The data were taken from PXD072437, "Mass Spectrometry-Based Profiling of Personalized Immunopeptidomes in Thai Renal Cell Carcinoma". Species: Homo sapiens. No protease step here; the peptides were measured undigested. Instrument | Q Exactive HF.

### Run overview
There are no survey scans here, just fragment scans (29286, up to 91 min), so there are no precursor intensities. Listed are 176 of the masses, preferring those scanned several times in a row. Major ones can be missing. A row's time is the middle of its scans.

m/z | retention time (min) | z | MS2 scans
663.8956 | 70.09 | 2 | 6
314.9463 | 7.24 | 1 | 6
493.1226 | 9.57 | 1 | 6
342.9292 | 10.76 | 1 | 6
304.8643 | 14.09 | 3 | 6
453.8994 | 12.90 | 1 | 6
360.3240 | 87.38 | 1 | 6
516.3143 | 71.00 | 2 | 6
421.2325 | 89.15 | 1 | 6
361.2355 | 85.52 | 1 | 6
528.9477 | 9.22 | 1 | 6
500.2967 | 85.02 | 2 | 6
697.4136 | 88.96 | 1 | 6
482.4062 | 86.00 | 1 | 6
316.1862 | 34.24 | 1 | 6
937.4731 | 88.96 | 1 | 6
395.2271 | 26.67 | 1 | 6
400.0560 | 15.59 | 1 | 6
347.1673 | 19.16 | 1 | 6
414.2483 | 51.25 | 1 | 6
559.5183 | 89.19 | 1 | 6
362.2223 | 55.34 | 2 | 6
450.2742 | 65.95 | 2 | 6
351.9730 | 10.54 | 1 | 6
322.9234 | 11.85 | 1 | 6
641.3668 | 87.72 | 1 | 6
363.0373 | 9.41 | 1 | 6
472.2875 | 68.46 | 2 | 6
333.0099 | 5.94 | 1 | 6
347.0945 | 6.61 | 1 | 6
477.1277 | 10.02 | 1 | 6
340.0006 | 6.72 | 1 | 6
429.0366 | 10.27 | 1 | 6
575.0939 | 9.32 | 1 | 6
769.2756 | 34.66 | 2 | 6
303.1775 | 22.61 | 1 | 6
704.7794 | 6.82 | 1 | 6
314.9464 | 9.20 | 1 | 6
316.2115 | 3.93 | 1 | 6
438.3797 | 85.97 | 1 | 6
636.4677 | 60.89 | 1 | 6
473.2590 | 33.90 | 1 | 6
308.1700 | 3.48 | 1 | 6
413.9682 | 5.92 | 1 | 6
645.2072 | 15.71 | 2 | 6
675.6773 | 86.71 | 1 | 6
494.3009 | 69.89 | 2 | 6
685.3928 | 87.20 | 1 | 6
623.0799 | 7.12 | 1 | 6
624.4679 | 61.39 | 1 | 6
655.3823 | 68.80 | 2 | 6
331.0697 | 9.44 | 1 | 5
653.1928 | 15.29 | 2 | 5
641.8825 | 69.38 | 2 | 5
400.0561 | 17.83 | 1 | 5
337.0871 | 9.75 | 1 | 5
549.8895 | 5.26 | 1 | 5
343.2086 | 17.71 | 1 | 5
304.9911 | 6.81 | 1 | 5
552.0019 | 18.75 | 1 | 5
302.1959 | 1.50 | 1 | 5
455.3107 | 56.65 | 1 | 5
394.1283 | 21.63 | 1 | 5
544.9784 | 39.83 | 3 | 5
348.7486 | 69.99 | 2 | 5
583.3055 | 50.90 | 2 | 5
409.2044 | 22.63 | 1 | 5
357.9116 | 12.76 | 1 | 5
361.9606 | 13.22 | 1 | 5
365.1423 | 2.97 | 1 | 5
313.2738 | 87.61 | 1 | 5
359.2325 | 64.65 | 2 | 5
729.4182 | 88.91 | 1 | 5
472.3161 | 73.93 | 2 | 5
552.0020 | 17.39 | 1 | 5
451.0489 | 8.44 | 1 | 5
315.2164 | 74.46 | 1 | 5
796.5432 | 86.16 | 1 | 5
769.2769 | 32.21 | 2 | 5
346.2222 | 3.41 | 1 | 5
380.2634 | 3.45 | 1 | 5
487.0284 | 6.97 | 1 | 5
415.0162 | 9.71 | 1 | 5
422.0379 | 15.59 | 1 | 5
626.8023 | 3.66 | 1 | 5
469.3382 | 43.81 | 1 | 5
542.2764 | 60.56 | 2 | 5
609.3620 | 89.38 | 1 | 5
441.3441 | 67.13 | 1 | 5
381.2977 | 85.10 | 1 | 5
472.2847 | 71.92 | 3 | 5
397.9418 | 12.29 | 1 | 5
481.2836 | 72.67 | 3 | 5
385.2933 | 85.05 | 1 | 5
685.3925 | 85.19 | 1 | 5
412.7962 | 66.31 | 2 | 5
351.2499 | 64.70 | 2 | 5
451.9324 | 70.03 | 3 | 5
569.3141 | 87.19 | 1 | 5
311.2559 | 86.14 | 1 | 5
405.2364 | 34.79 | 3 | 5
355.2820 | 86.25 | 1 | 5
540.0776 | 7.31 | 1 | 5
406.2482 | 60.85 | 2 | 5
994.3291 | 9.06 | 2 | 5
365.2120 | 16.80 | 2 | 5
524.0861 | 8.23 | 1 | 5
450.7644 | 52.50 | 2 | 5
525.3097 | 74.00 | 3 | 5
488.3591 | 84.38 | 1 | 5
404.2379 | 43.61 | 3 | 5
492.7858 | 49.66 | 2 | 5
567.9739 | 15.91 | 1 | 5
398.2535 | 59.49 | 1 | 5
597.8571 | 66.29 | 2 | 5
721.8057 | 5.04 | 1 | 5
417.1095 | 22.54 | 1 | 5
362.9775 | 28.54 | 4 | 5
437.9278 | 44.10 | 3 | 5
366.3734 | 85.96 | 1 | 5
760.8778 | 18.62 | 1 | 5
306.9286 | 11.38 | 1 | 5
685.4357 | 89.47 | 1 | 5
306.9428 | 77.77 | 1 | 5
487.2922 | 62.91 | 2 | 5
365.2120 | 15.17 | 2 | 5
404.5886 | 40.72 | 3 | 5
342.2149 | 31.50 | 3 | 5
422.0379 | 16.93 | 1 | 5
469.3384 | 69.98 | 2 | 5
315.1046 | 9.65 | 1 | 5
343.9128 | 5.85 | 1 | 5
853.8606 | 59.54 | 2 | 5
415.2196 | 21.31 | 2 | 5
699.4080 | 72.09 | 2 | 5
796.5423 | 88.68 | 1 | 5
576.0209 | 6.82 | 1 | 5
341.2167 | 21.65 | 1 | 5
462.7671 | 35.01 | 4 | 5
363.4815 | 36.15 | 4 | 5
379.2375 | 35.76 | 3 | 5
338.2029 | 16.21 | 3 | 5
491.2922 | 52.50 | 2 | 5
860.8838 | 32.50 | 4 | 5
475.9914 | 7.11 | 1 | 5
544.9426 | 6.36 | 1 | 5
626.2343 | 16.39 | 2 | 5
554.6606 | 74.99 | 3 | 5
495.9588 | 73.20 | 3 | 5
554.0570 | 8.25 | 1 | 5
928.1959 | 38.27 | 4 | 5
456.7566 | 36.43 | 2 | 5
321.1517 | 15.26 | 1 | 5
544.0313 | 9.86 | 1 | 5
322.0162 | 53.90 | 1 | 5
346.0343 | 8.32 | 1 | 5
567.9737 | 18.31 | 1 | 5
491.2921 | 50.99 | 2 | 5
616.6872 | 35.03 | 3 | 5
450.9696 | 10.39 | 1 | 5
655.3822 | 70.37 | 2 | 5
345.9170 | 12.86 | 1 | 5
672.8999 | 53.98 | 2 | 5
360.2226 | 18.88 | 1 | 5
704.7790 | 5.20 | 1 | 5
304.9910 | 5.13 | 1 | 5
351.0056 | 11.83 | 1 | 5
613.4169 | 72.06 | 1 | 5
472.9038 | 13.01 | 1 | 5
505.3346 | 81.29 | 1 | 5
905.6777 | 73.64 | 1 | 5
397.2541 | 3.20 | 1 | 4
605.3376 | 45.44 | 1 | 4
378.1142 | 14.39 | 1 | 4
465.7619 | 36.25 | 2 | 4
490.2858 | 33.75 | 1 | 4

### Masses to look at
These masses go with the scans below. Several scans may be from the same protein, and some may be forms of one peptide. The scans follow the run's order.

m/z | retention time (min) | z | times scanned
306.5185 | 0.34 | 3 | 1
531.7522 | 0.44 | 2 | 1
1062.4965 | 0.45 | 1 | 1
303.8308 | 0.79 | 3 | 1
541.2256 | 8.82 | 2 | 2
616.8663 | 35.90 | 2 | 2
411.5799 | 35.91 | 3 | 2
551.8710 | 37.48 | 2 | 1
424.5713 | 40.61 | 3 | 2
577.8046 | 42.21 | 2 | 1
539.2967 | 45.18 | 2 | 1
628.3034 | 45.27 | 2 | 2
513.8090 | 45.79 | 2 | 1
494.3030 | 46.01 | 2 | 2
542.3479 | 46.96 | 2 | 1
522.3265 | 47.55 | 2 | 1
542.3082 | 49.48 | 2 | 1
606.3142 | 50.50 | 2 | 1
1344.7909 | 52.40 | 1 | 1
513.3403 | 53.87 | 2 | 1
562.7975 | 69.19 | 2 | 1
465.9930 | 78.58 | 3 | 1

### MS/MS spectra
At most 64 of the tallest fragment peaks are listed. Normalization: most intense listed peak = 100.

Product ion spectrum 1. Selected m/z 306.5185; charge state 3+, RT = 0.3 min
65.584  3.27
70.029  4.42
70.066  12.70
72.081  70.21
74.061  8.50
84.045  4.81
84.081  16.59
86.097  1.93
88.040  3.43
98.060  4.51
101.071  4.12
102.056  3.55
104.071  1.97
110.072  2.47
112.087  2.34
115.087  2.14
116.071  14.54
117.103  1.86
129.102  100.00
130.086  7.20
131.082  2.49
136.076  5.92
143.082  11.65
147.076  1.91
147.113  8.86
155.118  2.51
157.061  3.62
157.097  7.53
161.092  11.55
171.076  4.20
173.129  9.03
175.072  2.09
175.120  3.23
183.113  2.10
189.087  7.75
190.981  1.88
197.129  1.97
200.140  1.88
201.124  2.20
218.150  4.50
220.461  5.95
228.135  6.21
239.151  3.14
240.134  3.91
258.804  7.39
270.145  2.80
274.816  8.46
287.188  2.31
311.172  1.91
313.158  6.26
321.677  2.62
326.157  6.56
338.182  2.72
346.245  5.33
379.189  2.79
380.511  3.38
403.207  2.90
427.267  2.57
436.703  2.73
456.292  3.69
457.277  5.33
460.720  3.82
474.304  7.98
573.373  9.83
Ion assignments:
- 147.113: y1 +K
- 74.061: y1 2+
- 218.150: y2 +A
- 346.245: y3 +K
- 474.304: y4 +Q
- 573.373: y5 +V
- 287.188: y5 2+
- 157.097: b2 +GV
- 130.086: y1-NH3
- 200.140: y2-H2O
- 201.124: y2-NH3
- 456.292: y4-H2O
- 457.277: y4-NH3
- 129.102: a2
- 161.092: int ST-CO
- 171.076: int ST-H2O
- 189.087: int ST
- 228.135: int VQ
- 427.267: int VQKA
- 72.081: Imm-V
- 84.045: Imm-Q-NH3
- 84.081: Imm-K-NH3
- 101.071: Imm-Q
Proposed sequence: GVSTVQKAK (firm, 99%)
Protein: G patch domain-containing protein 4 (GPATCH4, Q5T3I0)

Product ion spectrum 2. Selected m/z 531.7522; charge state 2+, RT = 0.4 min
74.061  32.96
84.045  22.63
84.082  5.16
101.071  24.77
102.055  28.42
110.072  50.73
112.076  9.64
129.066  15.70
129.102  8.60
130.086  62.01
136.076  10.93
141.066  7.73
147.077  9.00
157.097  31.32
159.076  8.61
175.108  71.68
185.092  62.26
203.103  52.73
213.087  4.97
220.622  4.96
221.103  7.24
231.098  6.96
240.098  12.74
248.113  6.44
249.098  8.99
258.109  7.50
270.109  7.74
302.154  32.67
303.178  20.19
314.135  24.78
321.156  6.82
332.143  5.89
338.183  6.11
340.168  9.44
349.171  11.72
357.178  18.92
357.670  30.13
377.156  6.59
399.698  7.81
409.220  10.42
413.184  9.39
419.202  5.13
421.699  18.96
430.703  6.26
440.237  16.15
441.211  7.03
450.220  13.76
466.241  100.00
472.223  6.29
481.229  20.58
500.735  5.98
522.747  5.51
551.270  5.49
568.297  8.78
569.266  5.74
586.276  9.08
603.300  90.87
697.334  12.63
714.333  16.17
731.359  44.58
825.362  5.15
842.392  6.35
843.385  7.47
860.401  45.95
Ion assignments:
- 338.183: y2 +RY
- 409.220: y3 +A
- 466.241: y4 +G
- 603.300: y5 +H
- 302.154: y5 2+
- 731.359: y6 +Q
- 860.401: y7 +E
- 430.703: y7 2+
- 481.229: y8 2+ +T
- 203.103: b2 +TT
- 332.143: b3 +E
- 441.211: b8 2+
- 321.156: y2-NH3
- 586.276: y5-NH3
- 714.333: y6-NH3
- 357.670: y6-NH3 2+
- 842.392: y7-H2O
- 421.699: y7-H2O 2+
- 472.223: y8-H2O 2+
- 185.092: b2-H2O
- 314.135: b3-H2O
- 74.061: a1
- 175.108: a2
- 522.747: p-H2O 2+
- 129.066: int GA
- 213.087: int TE-H2O
- 231.098: int TE
- 240.098: int EQ-H2O
- 258.109: int EQ
- 84.045: Imm-E-H2O
- 101.071: Imm-Q
- 102.055: Imm-E
- 110.072: Imm-H
- 136.076: Imm-Y
Proposed sequence: TTEQHGARY (firm, 99%)
Protein: Tapasin (TAPBP, O15533)

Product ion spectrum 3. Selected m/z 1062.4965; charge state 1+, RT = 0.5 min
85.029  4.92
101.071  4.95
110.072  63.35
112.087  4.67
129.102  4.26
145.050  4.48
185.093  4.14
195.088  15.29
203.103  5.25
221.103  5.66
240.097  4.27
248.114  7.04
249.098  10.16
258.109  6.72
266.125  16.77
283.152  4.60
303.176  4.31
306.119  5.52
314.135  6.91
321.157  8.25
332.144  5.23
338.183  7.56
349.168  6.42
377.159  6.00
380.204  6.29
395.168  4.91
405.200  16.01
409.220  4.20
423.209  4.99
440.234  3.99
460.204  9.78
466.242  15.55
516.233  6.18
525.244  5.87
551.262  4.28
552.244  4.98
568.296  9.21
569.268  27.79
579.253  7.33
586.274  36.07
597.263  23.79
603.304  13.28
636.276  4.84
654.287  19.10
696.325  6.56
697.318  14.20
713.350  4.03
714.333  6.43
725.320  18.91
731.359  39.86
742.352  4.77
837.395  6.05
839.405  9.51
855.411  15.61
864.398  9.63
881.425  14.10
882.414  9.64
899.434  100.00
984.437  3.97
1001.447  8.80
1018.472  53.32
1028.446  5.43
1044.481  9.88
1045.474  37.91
Same neutral mass as scan 2, in a different charge state and at about the same time. Shared peaks include that scan's b2, b3, y2, y3, y4, y5 and y6.
Ion assignments:
- 338.183: y2 +RY
- 409.220: y3 +A
- 466.242: y4 +G
- 603.304: y5 +H
- 731.359: y6 +Q
- 203.103: b2 +TT
- 332.144: b3 +E
- 460.204: b4 +Q
- 597.263: b5 +H
- 654.287: b6 +G
- 725.320: b7 +A
- 881.425: b8 +R
- 586.274: y5-NH3
- 714.333: y6-NH3
- 579.253: b5-H2O
- 636.276: b6-H2O
- 864.398: b8-NH3
- 569.268: a5
- 1044.481: p-H2O
- 1045.474: p-NH3
- 195.088: int HG
- 240.097: int EQ-H2O
- 258.109: int EQ
- 266.125: int QH
- 377.159: int EQH-H2O
- 395.168: int EQH
- 101.071: Imm-Q
- 110.072: Imm-H
- 112.087: Imm-R-NH3
Proposed sequence: TTEQHGARY (firm, 99%)
Protein: Tapasin (TAPBP, O15533)

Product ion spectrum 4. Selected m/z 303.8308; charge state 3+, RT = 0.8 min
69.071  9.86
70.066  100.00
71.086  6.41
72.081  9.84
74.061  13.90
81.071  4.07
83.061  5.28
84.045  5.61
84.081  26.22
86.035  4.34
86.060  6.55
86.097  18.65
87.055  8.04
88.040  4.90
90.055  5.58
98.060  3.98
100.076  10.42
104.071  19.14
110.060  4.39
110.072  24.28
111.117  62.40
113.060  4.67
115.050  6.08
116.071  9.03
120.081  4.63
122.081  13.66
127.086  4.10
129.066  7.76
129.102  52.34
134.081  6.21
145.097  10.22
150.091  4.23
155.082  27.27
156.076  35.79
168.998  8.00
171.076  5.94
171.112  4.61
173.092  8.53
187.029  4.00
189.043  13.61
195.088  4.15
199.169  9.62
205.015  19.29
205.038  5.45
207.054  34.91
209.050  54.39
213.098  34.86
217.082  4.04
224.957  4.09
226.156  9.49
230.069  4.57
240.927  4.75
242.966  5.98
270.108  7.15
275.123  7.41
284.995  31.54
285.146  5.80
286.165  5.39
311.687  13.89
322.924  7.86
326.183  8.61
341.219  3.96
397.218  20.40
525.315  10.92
Ion assignments:
- 156.076: y1 +H
- 213.098: y2 +G
- 326.183: y3 +I
- 397.218: y4 +A
- 525.315: y5 +K
- 311.687: y6 2+ +P
- 173.092: b2 +AT
- 195.088: y2-H2O
- 155.082: b2-H2O
- 270.108: b3-H2O
- 145.097: a2
- 70.066: Imm-P
- 74.061: Imm-T
- 84.081: Imm-K-NH3
- 86.097: Imm-L/I
- 88.040: Imm-D
- 110.072: Imm-H
Proposed sequence: ATDPKAIGH (firm, 99%)
Protein: V-type proton ATPase 21 kDa proteolipid subunit c'' (ATP6V0B, Q99437)

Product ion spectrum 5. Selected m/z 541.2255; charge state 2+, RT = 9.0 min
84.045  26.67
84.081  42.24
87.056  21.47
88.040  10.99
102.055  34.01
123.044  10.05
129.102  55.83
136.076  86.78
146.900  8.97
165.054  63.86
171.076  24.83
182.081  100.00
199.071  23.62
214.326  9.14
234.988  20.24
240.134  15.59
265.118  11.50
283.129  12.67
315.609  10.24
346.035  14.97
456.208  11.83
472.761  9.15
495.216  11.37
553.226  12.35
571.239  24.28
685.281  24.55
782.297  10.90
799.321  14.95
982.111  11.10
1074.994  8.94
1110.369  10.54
Ion assignments:
- 182.081: y1 +Y
- 283.129: y2 +T
- 199.071: b2 +[-17.0265]-QS
- 456.208: b4 +EK
- 571.239: b5 +D
- 685.281: b6 +N
- 799.321: b7 +N
- 265.118: y2-H2O
- 553.226: b5-H2O
- 782.297: b7-NH3
- 84.045: a1
- 171.076: a2
- 84.081: Imm-K-NH3
- 87.056: Imm-N
- 88.040: Imm-D
- 102.055: Imm-E
- 136.076: Imm-Y
Proposed sequence: [-17.0265]-QSEKDNNTY (firm, 99%)
Protein: Immunoglobulin superfamily member 6 (IGSF6, O95976)

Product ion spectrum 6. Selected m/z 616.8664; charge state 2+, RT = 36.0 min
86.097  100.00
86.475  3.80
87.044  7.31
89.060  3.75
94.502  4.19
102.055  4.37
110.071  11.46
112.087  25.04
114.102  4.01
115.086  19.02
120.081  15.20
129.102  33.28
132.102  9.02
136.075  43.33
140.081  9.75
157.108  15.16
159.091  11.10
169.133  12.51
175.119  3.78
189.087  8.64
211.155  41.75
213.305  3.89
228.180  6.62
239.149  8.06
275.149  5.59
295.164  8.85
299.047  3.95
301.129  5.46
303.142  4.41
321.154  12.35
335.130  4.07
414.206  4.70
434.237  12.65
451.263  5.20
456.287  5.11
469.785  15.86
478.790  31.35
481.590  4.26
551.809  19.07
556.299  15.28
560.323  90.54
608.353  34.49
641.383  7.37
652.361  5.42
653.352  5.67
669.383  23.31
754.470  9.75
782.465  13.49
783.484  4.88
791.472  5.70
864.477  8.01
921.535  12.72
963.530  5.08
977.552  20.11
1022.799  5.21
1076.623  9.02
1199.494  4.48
Ion assignments:
- 132.102: y1 +I
- 295.164: y2 +Y
- 451.263: y3 +R
- 791.472: y6 +NLI
- 977.552: y7 +W
- 1076.623: y8 +V
- 556.299: b4
- 669.383: b5 +L
- 782.465: b6 +I
- 469.785: b7 2+ +R
- 434.237: y3-NH3
- 239.149: b2-NH3
- 652.361: b5-NH3
- 921.535: b7-NH3
- 228.180: a2
- 641.383: a5
- 754.470: a6
- 608.353: p-NH3 2+
- 301.129: int WN
- 86.097: Imm-L/I
- 112.087: Imm-R-NH3
- 136.075: Imm-Y
- 159.091: Imm-W
Proposed sequence: RVWNLIRYI (firm, 99%)
Protein: HLA class II histocompatibility antigen, DR beta 4 chain (HLA-DRB4, P13762)

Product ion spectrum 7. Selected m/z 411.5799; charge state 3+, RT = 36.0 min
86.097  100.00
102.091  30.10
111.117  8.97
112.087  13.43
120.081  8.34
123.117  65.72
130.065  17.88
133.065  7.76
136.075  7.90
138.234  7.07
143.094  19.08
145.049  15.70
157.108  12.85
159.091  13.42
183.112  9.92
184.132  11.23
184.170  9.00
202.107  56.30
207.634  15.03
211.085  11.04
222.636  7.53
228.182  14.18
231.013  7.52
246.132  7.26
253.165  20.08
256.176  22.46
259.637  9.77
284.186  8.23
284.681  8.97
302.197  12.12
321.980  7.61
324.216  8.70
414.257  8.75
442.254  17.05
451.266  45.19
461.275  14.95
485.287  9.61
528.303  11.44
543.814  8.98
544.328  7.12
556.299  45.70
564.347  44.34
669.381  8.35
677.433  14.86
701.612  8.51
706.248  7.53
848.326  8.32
Same neutral mass as scan 6, in a different charge state and at about the same time. Recurring here: that scan's b4, b5 and y3.
Ion assignments:
- 451.266: y3 +RYI
- 564.347: y4 +I
- 677.433: y5 +L
- 256.176: b2 +RV
- 442.254: b3 +W
- 556.299: b4 +N
- 669.381: b5 +L
- 120.081: b2-NH3 2+
- 461.275: b7-NH3 2+
- 228.182: a2
- 414.257: a3
- 528.303: a4
- 86.097: Imm-L/I
- 112.087: Imm-R-NH3
- 136.075: Imm-Y
- 159.091: Imm-W
Proposed sequence: RVWNLIRYI (firm, 99%)
Protein: HLA class II histocompatibility antigen, DR beta 4 chain (HLA-DRB4, P13762)

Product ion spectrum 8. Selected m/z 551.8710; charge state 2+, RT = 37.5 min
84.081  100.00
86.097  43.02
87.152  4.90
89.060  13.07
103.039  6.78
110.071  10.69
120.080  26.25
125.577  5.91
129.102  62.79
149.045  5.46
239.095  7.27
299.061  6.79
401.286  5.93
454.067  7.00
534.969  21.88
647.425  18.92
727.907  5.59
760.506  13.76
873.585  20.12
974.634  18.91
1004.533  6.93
Ion assignments:
- 401.286: y3 +RLL
- 647.425: y5 +FV
- 760.506: y6 +L
- 873.585: y7 +L
- 974.634: y8 +T
- 84.081: Imm-K-NH3
- 86.097: Imm-L/I
- 120.080: Imm-F
Proposed sequence: KTLLFVRLL (firm, 99%)
Protein: Signal recognition particle receptor subunit beta (SRPRB, Q9Y5M8)

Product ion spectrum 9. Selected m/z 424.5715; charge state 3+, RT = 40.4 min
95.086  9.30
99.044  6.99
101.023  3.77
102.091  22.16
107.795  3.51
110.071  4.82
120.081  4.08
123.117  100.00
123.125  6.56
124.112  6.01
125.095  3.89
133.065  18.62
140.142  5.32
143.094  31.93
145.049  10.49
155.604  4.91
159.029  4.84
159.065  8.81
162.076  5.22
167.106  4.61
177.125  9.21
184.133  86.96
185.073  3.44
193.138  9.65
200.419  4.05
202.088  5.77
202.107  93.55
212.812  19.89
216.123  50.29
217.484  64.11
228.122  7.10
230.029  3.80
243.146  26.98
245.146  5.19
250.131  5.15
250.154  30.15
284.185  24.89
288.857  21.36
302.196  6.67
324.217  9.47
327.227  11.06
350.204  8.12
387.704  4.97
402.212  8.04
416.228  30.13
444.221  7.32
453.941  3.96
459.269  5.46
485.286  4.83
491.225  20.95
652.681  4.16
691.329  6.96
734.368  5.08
Ion assignments: none made
Proposed sequence: no confident match

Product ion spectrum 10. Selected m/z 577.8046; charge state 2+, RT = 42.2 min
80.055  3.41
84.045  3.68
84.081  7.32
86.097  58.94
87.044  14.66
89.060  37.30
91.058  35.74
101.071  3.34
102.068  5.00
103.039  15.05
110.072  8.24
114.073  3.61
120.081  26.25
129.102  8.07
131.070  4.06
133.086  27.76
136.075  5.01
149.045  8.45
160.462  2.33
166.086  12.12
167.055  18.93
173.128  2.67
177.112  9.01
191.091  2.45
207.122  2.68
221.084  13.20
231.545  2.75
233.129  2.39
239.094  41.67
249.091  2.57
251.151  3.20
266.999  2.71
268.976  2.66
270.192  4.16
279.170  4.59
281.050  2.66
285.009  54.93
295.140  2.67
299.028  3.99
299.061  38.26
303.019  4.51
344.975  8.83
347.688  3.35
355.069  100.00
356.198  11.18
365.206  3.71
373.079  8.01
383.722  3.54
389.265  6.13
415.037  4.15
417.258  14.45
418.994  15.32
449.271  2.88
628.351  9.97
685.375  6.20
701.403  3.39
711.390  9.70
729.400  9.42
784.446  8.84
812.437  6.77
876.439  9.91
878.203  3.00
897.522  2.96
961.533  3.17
Ion assignments:
- 166.086: y1 +F
- 279.170: y2 +L
- 270.192: b2 +RL
- 417.258: b3 +F
- 628.351: b5 +PN
- 729.400: b6 +T
- 365.206: b6 2+
- 876.439: b7 +M[+15.9949]
- 711.390: b6-H2O
- 356.198: b6-H2O 2+
- 812.437: b7-CH4SO
- 389.265: a3
- 701.403: a6
- 86.097: Imm-L/I
- 120.081: Imm-F
Proposed sequence: RLFPNTM[+15.9949]LF (firm, 99%)
Protein: Lysosomal acid glucosylceramidase (GBA1, P04062)

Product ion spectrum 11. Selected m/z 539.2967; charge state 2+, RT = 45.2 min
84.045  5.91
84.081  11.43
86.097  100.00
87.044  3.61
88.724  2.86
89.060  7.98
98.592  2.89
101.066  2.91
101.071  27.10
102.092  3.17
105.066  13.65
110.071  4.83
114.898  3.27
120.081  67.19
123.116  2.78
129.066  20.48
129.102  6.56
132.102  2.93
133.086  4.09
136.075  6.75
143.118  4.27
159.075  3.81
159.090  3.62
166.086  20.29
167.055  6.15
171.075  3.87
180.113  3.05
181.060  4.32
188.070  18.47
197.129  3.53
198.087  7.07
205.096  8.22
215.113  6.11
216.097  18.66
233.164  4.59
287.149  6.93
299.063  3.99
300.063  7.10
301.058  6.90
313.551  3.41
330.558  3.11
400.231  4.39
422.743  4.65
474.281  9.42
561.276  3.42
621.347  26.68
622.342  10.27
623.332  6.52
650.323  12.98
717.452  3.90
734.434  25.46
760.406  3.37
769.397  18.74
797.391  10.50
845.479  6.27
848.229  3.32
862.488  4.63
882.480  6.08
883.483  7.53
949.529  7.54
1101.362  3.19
Ion assignments:
- 205.096: y1 +W
- 474.281: y3 +RI
- 621.347: y4 +F
- 734.434: y5 +L
- 862.488: y6 +Q
- 949.529: y7 +S
- 129.066: b2 +GA
- 216.097: b3 +S
- 760.406: b7
- 198.087: b3-H2O
- 101.071: a2
- 159.075: int AS
- 84.045: Imm-Q-NH3
- 86.097: Imm-L/I
- 120.081: Imm-F
- 159.090: Imm-W
Proposed sequence: GASQLFRIW (firm, 99%)
Protein: Mitochondrial pyruvate carrier 2 (MPC2, O95563)

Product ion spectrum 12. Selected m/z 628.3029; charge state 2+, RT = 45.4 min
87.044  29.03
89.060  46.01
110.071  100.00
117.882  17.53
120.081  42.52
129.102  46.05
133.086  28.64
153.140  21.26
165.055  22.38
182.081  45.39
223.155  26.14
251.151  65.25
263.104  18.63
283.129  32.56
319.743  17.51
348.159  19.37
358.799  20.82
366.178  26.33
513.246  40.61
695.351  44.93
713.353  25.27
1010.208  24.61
Ion assignments:
- 182.081: y1 +Y
- 283.129: y2 +T
- 251.151: b2 +HL
- 366.178: b3 +D
- 513.246: b4 +F
- 695.351: b6-H2O
- 223.155: a2
- 263.104: int DF
- 348.159: int SIM[+15.9949]
- 110.071: Imm-H
- 120.081: Imm-F
Proposed sequence: HLDFISIM[+15.9949]TY (firm, 99%)
Protein: Chitinase-3-like protein 1 (CHI3L1, P36222)

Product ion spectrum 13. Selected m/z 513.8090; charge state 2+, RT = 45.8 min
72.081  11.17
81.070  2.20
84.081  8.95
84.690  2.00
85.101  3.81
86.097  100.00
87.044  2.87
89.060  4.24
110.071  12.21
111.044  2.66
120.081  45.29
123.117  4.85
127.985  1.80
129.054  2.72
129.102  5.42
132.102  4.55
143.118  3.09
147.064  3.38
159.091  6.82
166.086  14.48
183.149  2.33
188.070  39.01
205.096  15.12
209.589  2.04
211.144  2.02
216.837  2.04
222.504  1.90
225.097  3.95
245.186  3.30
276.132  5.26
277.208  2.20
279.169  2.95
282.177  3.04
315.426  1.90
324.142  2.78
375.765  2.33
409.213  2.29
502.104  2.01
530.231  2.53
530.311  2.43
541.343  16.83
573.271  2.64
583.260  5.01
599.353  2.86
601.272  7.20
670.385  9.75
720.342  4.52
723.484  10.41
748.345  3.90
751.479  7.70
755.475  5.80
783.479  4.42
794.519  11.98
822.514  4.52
Ion assignments:
- 205.096: y1 +W
- 276.132: y2 +A
- 670.385: y6
- 783.479: y7 +I
- 541.343: b5
- 751.479: b7 +PL
- 822.514: b8 +A
- 723.484: a7
- 794.519: a8
- 86.097: Imm-L/I
- 159.091: Imm-W
Proposed sequence: RSILAPLAW (firm, 98%)
Protein: Nurim (NRM, Q8IXM6)

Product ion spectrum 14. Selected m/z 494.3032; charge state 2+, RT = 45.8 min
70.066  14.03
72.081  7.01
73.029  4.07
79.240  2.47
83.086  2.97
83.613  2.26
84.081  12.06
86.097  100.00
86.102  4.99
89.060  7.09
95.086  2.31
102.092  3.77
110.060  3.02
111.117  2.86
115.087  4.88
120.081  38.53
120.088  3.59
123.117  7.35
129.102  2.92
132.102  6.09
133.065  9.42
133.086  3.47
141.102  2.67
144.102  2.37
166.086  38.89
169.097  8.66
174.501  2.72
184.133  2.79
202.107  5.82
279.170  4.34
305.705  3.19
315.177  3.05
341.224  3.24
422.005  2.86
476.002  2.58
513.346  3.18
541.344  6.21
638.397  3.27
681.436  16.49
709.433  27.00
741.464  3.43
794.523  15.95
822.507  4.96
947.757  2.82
Ion assignments:
- 166.086: y1 +F
- 279.170: y2 +L
- 315.177: b3 +GTR
- 541.344: b5 +LL
- 638.397: b6 +P
- 709.433: b7 +A
- 513.346: a5
- 681.436: a7
- 141.102: int PA-CO
- 169.097: int PA
- 70.066: Imm-P
- 86.097: Imm-L/I
- 120.081: Imm-F
Proposed sequence: GTRLLPALF (firm, 99%)
Protein: Apolipoprotein C-II (APOC2, P02655)

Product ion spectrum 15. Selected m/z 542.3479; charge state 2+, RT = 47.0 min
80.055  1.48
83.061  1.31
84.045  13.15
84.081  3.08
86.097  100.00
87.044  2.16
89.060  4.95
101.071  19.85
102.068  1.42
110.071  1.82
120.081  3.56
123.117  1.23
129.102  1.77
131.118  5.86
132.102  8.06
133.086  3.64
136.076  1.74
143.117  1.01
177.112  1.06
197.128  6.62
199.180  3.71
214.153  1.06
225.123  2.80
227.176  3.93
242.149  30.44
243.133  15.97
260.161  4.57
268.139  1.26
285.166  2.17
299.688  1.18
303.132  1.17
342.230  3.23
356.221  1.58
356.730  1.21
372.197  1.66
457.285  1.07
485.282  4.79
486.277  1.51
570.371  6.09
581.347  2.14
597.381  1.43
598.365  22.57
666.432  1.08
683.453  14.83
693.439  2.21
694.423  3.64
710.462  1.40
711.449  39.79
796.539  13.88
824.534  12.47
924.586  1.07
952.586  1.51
Ion assignments:
- 132.102: y1 +L
- 260.161: y2 +Q
- 285.166: b2 +QR
- 372.197: b3 +S
- 485.282: b4 +L
- 598.365: b5 +L
- 299.688: b5 2+
- 711.449: b6 +L
- 824.534: b7 +L
- 952.586: b8 +Q
- 242.149: y2-H2O
- 243.133: y2-NH3
- 356.221: y3-NH3
- 268.139: b2-NH3
- 693.439: b6-H2O
- 694.423: b6-NH3
- 101.071: a1
- 457.285: a4
- 570.371: a5
- 683.453: a6
- 796.539: a7
- 199.180: int LL-CO
- 227.176: int LL
- 84.045: Imm-Q-NH3
- 86.097: Imm-L/I
Proposed sequence: QRSLLLLQL (firm, 99%)
Protein: Cation-independent mannose-6-phosphate receptor (IGF2R, P11717)

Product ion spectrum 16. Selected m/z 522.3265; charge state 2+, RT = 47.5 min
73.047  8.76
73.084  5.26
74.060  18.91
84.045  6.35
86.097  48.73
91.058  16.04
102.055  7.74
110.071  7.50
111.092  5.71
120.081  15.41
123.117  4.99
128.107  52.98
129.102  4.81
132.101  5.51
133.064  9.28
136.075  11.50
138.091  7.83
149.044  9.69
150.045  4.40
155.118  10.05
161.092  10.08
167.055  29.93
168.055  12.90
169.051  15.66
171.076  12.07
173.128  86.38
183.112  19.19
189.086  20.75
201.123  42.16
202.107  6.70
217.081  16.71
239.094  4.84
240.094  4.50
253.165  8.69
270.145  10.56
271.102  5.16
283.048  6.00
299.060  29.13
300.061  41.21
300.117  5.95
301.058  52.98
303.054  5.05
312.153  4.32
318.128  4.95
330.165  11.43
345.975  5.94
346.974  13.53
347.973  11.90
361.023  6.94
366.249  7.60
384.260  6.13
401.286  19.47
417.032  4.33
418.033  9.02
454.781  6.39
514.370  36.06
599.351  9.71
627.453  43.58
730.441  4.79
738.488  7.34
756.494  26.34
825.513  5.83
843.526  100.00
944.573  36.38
Ion assignments:
- 132.101: y1 +L
- 401.286: y3 +RL
- 514.370: y4 +L
- 627.453: y5 +L
- 756.494: y6 +E
- 843.526: y7 +S
- 944.573: y8 +T
- 201.123: b2 +VT
- 384.260: y3-NH3
- 738.488: y6-H2O
- 825.513: y7-H2O
- 183.112: b2-H2O
- 270.145: b3-H2O
- 173.128: a2
- 161.092: int TS-CO
- 171.076: int TS-H2O
- 189.086: int TS
- 217.081: int SE
- 300.117: int TSE-H2O
- 312.153: int SEL-H2O
- 318.128: int TSE
- 330.165: int SEL
- 74.060: Imm-T
- 84.045: Imm-E-H2O
- 86.097: Imm-L/I
- 102.055: Imm-E
Proposed sequence: VTSELLRLL (firm, 99%)
Protein: Beta-mannosidase (MANBA, O00462)

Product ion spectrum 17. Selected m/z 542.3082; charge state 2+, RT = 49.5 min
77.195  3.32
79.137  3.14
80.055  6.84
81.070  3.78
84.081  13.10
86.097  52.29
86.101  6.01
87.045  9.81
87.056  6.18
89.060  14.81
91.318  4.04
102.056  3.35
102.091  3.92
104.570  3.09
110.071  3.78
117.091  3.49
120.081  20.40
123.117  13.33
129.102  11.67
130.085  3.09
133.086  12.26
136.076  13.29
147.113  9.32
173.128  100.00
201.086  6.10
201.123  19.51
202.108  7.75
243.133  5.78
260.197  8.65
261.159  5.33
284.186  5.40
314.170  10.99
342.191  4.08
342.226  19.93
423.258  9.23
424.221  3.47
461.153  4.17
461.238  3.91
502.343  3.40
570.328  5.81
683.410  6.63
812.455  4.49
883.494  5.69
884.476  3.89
Ion assignments:
- 147.113: y1 +K
- 260.197: y2 +L
- 423.258: y3 +Y
- 570.328: y4 +F
- 683.410: y5 +L
- 812.455: y6 +E
- 883.494: y7 +A
- 201.123: b2 +SL
- 129.102: y1-H2O
- 130.085: y1-NH3
- 173.128: a2
- 201.086: int AE
- 243.133: int EL
- 261.159: int LF
- 314.170: int LAE
- 424.221: int LFY
- 461.238: int AELF
- 84.081: Imm-K-NH3
- 86.097: Imm-L/I
- 102.056: Imm-E
- 120.081: Imm-F
- 136.076: Imm-Y
Proposed sequence: SLAELFYLK (firm, 99%)
Protein: Cilia- and flagella-associated protein 410 (CFAP410, O43822)

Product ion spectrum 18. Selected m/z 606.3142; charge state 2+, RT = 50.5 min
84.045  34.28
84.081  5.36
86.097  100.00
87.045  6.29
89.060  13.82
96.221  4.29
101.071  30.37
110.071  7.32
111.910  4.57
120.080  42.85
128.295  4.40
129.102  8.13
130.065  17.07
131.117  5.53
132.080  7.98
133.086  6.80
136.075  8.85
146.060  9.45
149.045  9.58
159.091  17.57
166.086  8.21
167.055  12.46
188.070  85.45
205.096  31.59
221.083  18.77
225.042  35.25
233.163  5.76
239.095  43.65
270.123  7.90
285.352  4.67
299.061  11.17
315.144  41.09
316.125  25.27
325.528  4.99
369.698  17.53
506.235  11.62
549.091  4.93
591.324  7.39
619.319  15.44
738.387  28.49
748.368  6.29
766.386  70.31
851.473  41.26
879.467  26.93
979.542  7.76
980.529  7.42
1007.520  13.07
Ion assignments:
- 205.096: y1 +W
- 506.235: b4
- 619.319: b5 +L
- 766.386: b6 +F
- 879.467: b7 +I
- 1007.520: b8 +Q
- 315.144: y2-H2O
- 316.125: y2-NH3
- 591.324: a5
- 738.387: a6
- 851.473: a7
- 84.045: Imm-Q-NH3
- 86.097: Imm-L/I
- 101.071: Imm-Q
- 120.080: Imm-F
- 159.091: Imm-W
Proposed sequence: FSRDLFIQW (firm, 99%)
Protein: Cleavage and polyadenylation specificity factor subunit 2 (CPSF2, Q9P2I0)

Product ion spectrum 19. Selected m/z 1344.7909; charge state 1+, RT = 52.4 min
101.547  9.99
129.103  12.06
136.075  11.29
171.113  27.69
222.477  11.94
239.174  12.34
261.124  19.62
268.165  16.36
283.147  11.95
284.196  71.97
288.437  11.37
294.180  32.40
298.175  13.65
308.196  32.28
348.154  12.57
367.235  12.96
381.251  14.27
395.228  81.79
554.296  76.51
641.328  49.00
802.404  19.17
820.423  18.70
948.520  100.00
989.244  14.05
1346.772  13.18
Ion assignments:
- 294.180: y2 +FK
- 554.296: y4 +PY
- 641.328: y5 +S
- 948.520: y8 +PPL
- 171.113: b2 +AV
- 284.196: b3 +I
- 129.103: y1-H2O
- 261.124: int PY
- 298.175: int PLS
- 308.196: int LPP
- 348.154: int SPY
- 395.228: int PPLS
- 136.075: Imm-Y
Proposed sequence: AVILPPLSPYFK (firm, 99%)
Protein: NADH dehydrogenase [ubiquinone] 1 alpha subcomplex subunit 3 (NDUFA3, O95167)

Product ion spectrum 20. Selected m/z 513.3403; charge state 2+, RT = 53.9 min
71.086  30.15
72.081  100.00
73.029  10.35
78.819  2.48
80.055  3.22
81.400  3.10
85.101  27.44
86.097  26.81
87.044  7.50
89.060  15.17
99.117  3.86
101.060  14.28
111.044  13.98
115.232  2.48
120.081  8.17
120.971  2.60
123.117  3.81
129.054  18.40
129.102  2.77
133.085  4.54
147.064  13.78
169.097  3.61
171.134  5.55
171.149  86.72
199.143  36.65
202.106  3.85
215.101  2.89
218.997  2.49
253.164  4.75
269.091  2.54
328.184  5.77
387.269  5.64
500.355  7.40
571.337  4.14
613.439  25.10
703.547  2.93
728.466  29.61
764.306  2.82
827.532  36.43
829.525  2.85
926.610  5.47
Ion assignments:
- 387.269: y3 +RLV
- 500.355: y4 +I
- 613.439: y5 +L
- 728.466: y6 +D
- 827.532: y7 +V
- 926.610: y8 +V
- 199.143: b2 +VV
- 171.149: a2
- 215.101: int VD
- 328.184: int VDL
- 72.081: Imm-V
- 86.097: Imm-L/I
Proposed sequence: VVVDLIRLV (firm, 99%)
Protein: Protein EFR3 homolog B (EFR3B, Q9Y2G0)

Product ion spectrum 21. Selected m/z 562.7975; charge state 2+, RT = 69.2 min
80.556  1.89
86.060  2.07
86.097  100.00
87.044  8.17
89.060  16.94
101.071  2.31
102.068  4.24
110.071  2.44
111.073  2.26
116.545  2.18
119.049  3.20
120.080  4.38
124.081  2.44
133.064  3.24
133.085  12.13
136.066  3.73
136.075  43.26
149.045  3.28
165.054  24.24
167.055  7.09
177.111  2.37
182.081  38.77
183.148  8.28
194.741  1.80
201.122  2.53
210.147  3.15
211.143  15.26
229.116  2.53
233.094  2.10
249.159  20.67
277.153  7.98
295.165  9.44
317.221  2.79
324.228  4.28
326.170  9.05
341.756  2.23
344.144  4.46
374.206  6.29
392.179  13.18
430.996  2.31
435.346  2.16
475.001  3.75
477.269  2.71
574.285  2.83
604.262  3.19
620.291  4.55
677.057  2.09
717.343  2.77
Ion assignments:
- 182.081: y1 +Y
- 295.165: y2 +L
- 277.153: b2 +YI
- 392.179: b3 +D
- 620.291: b5 +ID
- 717.343: b6 +P
- 249.159: a2
- 183.148: int PL-CO
- 201.122: int ID-CO
- 211.143: int PL
- 229.116: int ID
- 324.228: int PLL
- 326.170: int IDP
- 344.144: int DID
- 86.097: Imm-L/I
- 136.075: Imm-Y
Proposed sequence: YIDIDPLLY (firm, 99%)
Protein: C2 domain-containing protein 5 (C2CD5, Q86YS7)

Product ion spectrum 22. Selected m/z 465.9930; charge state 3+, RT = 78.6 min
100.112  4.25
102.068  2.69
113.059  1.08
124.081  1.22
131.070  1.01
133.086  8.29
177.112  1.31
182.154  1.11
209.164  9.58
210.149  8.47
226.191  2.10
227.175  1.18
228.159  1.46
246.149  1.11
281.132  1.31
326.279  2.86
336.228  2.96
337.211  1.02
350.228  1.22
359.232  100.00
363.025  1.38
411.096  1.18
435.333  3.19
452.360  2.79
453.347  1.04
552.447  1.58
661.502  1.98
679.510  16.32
Ion assignments:
- 246.149: y2 +NL
- 359.232: y3 +I
Proposed sequence: KRKKKRLVINL (speculative, 35%)
Protein: Tubulin polyglutamylase TTLL6 (TTLL6, Q8N841), if the peptide is right

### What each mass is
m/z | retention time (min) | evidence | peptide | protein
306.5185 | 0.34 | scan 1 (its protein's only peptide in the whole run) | GVSTVQKAK | GPATCH4 (rests on one peptide)
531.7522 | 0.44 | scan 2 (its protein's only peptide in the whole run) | TTEQHGARY | TAPBP (rests on one peptide)
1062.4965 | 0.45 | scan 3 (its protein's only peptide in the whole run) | TTEQHGARY | TAPBP (rests on one peptide)
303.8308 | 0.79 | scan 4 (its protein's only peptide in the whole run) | ATDPKAIGH | ATP6V0B (rests on one peptide)
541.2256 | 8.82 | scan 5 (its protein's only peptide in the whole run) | [-17.0265]-QSEKDNNTY | IGSF6 (rests on one peptide)
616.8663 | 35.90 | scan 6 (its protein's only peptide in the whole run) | RVWNLIRYI | HLA-DRB4 (rests on one peptide)
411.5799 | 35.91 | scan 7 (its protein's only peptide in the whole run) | RVWNLIRYI | HLA-DRB4 (rests on one peptide)
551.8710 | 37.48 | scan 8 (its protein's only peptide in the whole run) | KTLLFVRLL | SRPRB (rests on one peptide)
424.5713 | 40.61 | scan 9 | unlabelled | -
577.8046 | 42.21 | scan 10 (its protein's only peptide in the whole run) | RLFPNTM[+15.9949]LF | GBA1 (rests on one peptide)
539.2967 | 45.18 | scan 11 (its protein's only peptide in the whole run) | GASQLFRIW | MPC2 (rests on one peptide)
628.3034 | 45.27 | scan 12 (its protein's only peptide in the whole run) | HLDFISIM[+15.9949]TY | CHI3L1 (rests on one peptide)
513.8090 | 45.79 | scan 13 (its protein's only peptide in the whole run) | RSILAPLAW | NRM (rests on one peptide)
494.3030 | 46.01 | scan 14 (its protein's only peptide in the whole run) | GTRLLPALF | APOC2 (rests on one peptide)
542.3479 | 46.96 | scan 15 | QRSLLLLQL | IGF2R
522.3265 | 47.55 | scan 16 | VTSELLRLL | MANBA
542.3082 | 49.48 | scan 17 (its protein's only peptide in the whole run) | SLAELFYLK | CFAP410 (rests on one peptide)
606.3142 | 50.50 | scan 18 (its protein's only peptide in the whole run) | FSRDLFIQW | CPSF2 (rests on one peptide)
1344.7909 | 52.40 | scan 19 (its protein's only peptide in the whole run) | AVILPPLSPYFK | NDUFA3 (rests on one peptide)
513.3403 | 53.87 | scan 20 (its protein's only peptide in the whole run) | VVVDLIRLV | EFR3B (rests on one peptide)
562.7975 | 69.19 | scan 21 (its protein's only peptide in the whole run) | YIDIDPLLY | C2CD5 (rests on one peptide)
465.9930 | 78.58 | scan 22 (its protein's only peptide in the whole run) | KRKKKRLVINL (only a guess) | TTLL6, if the peptide is right (rests on one peptide)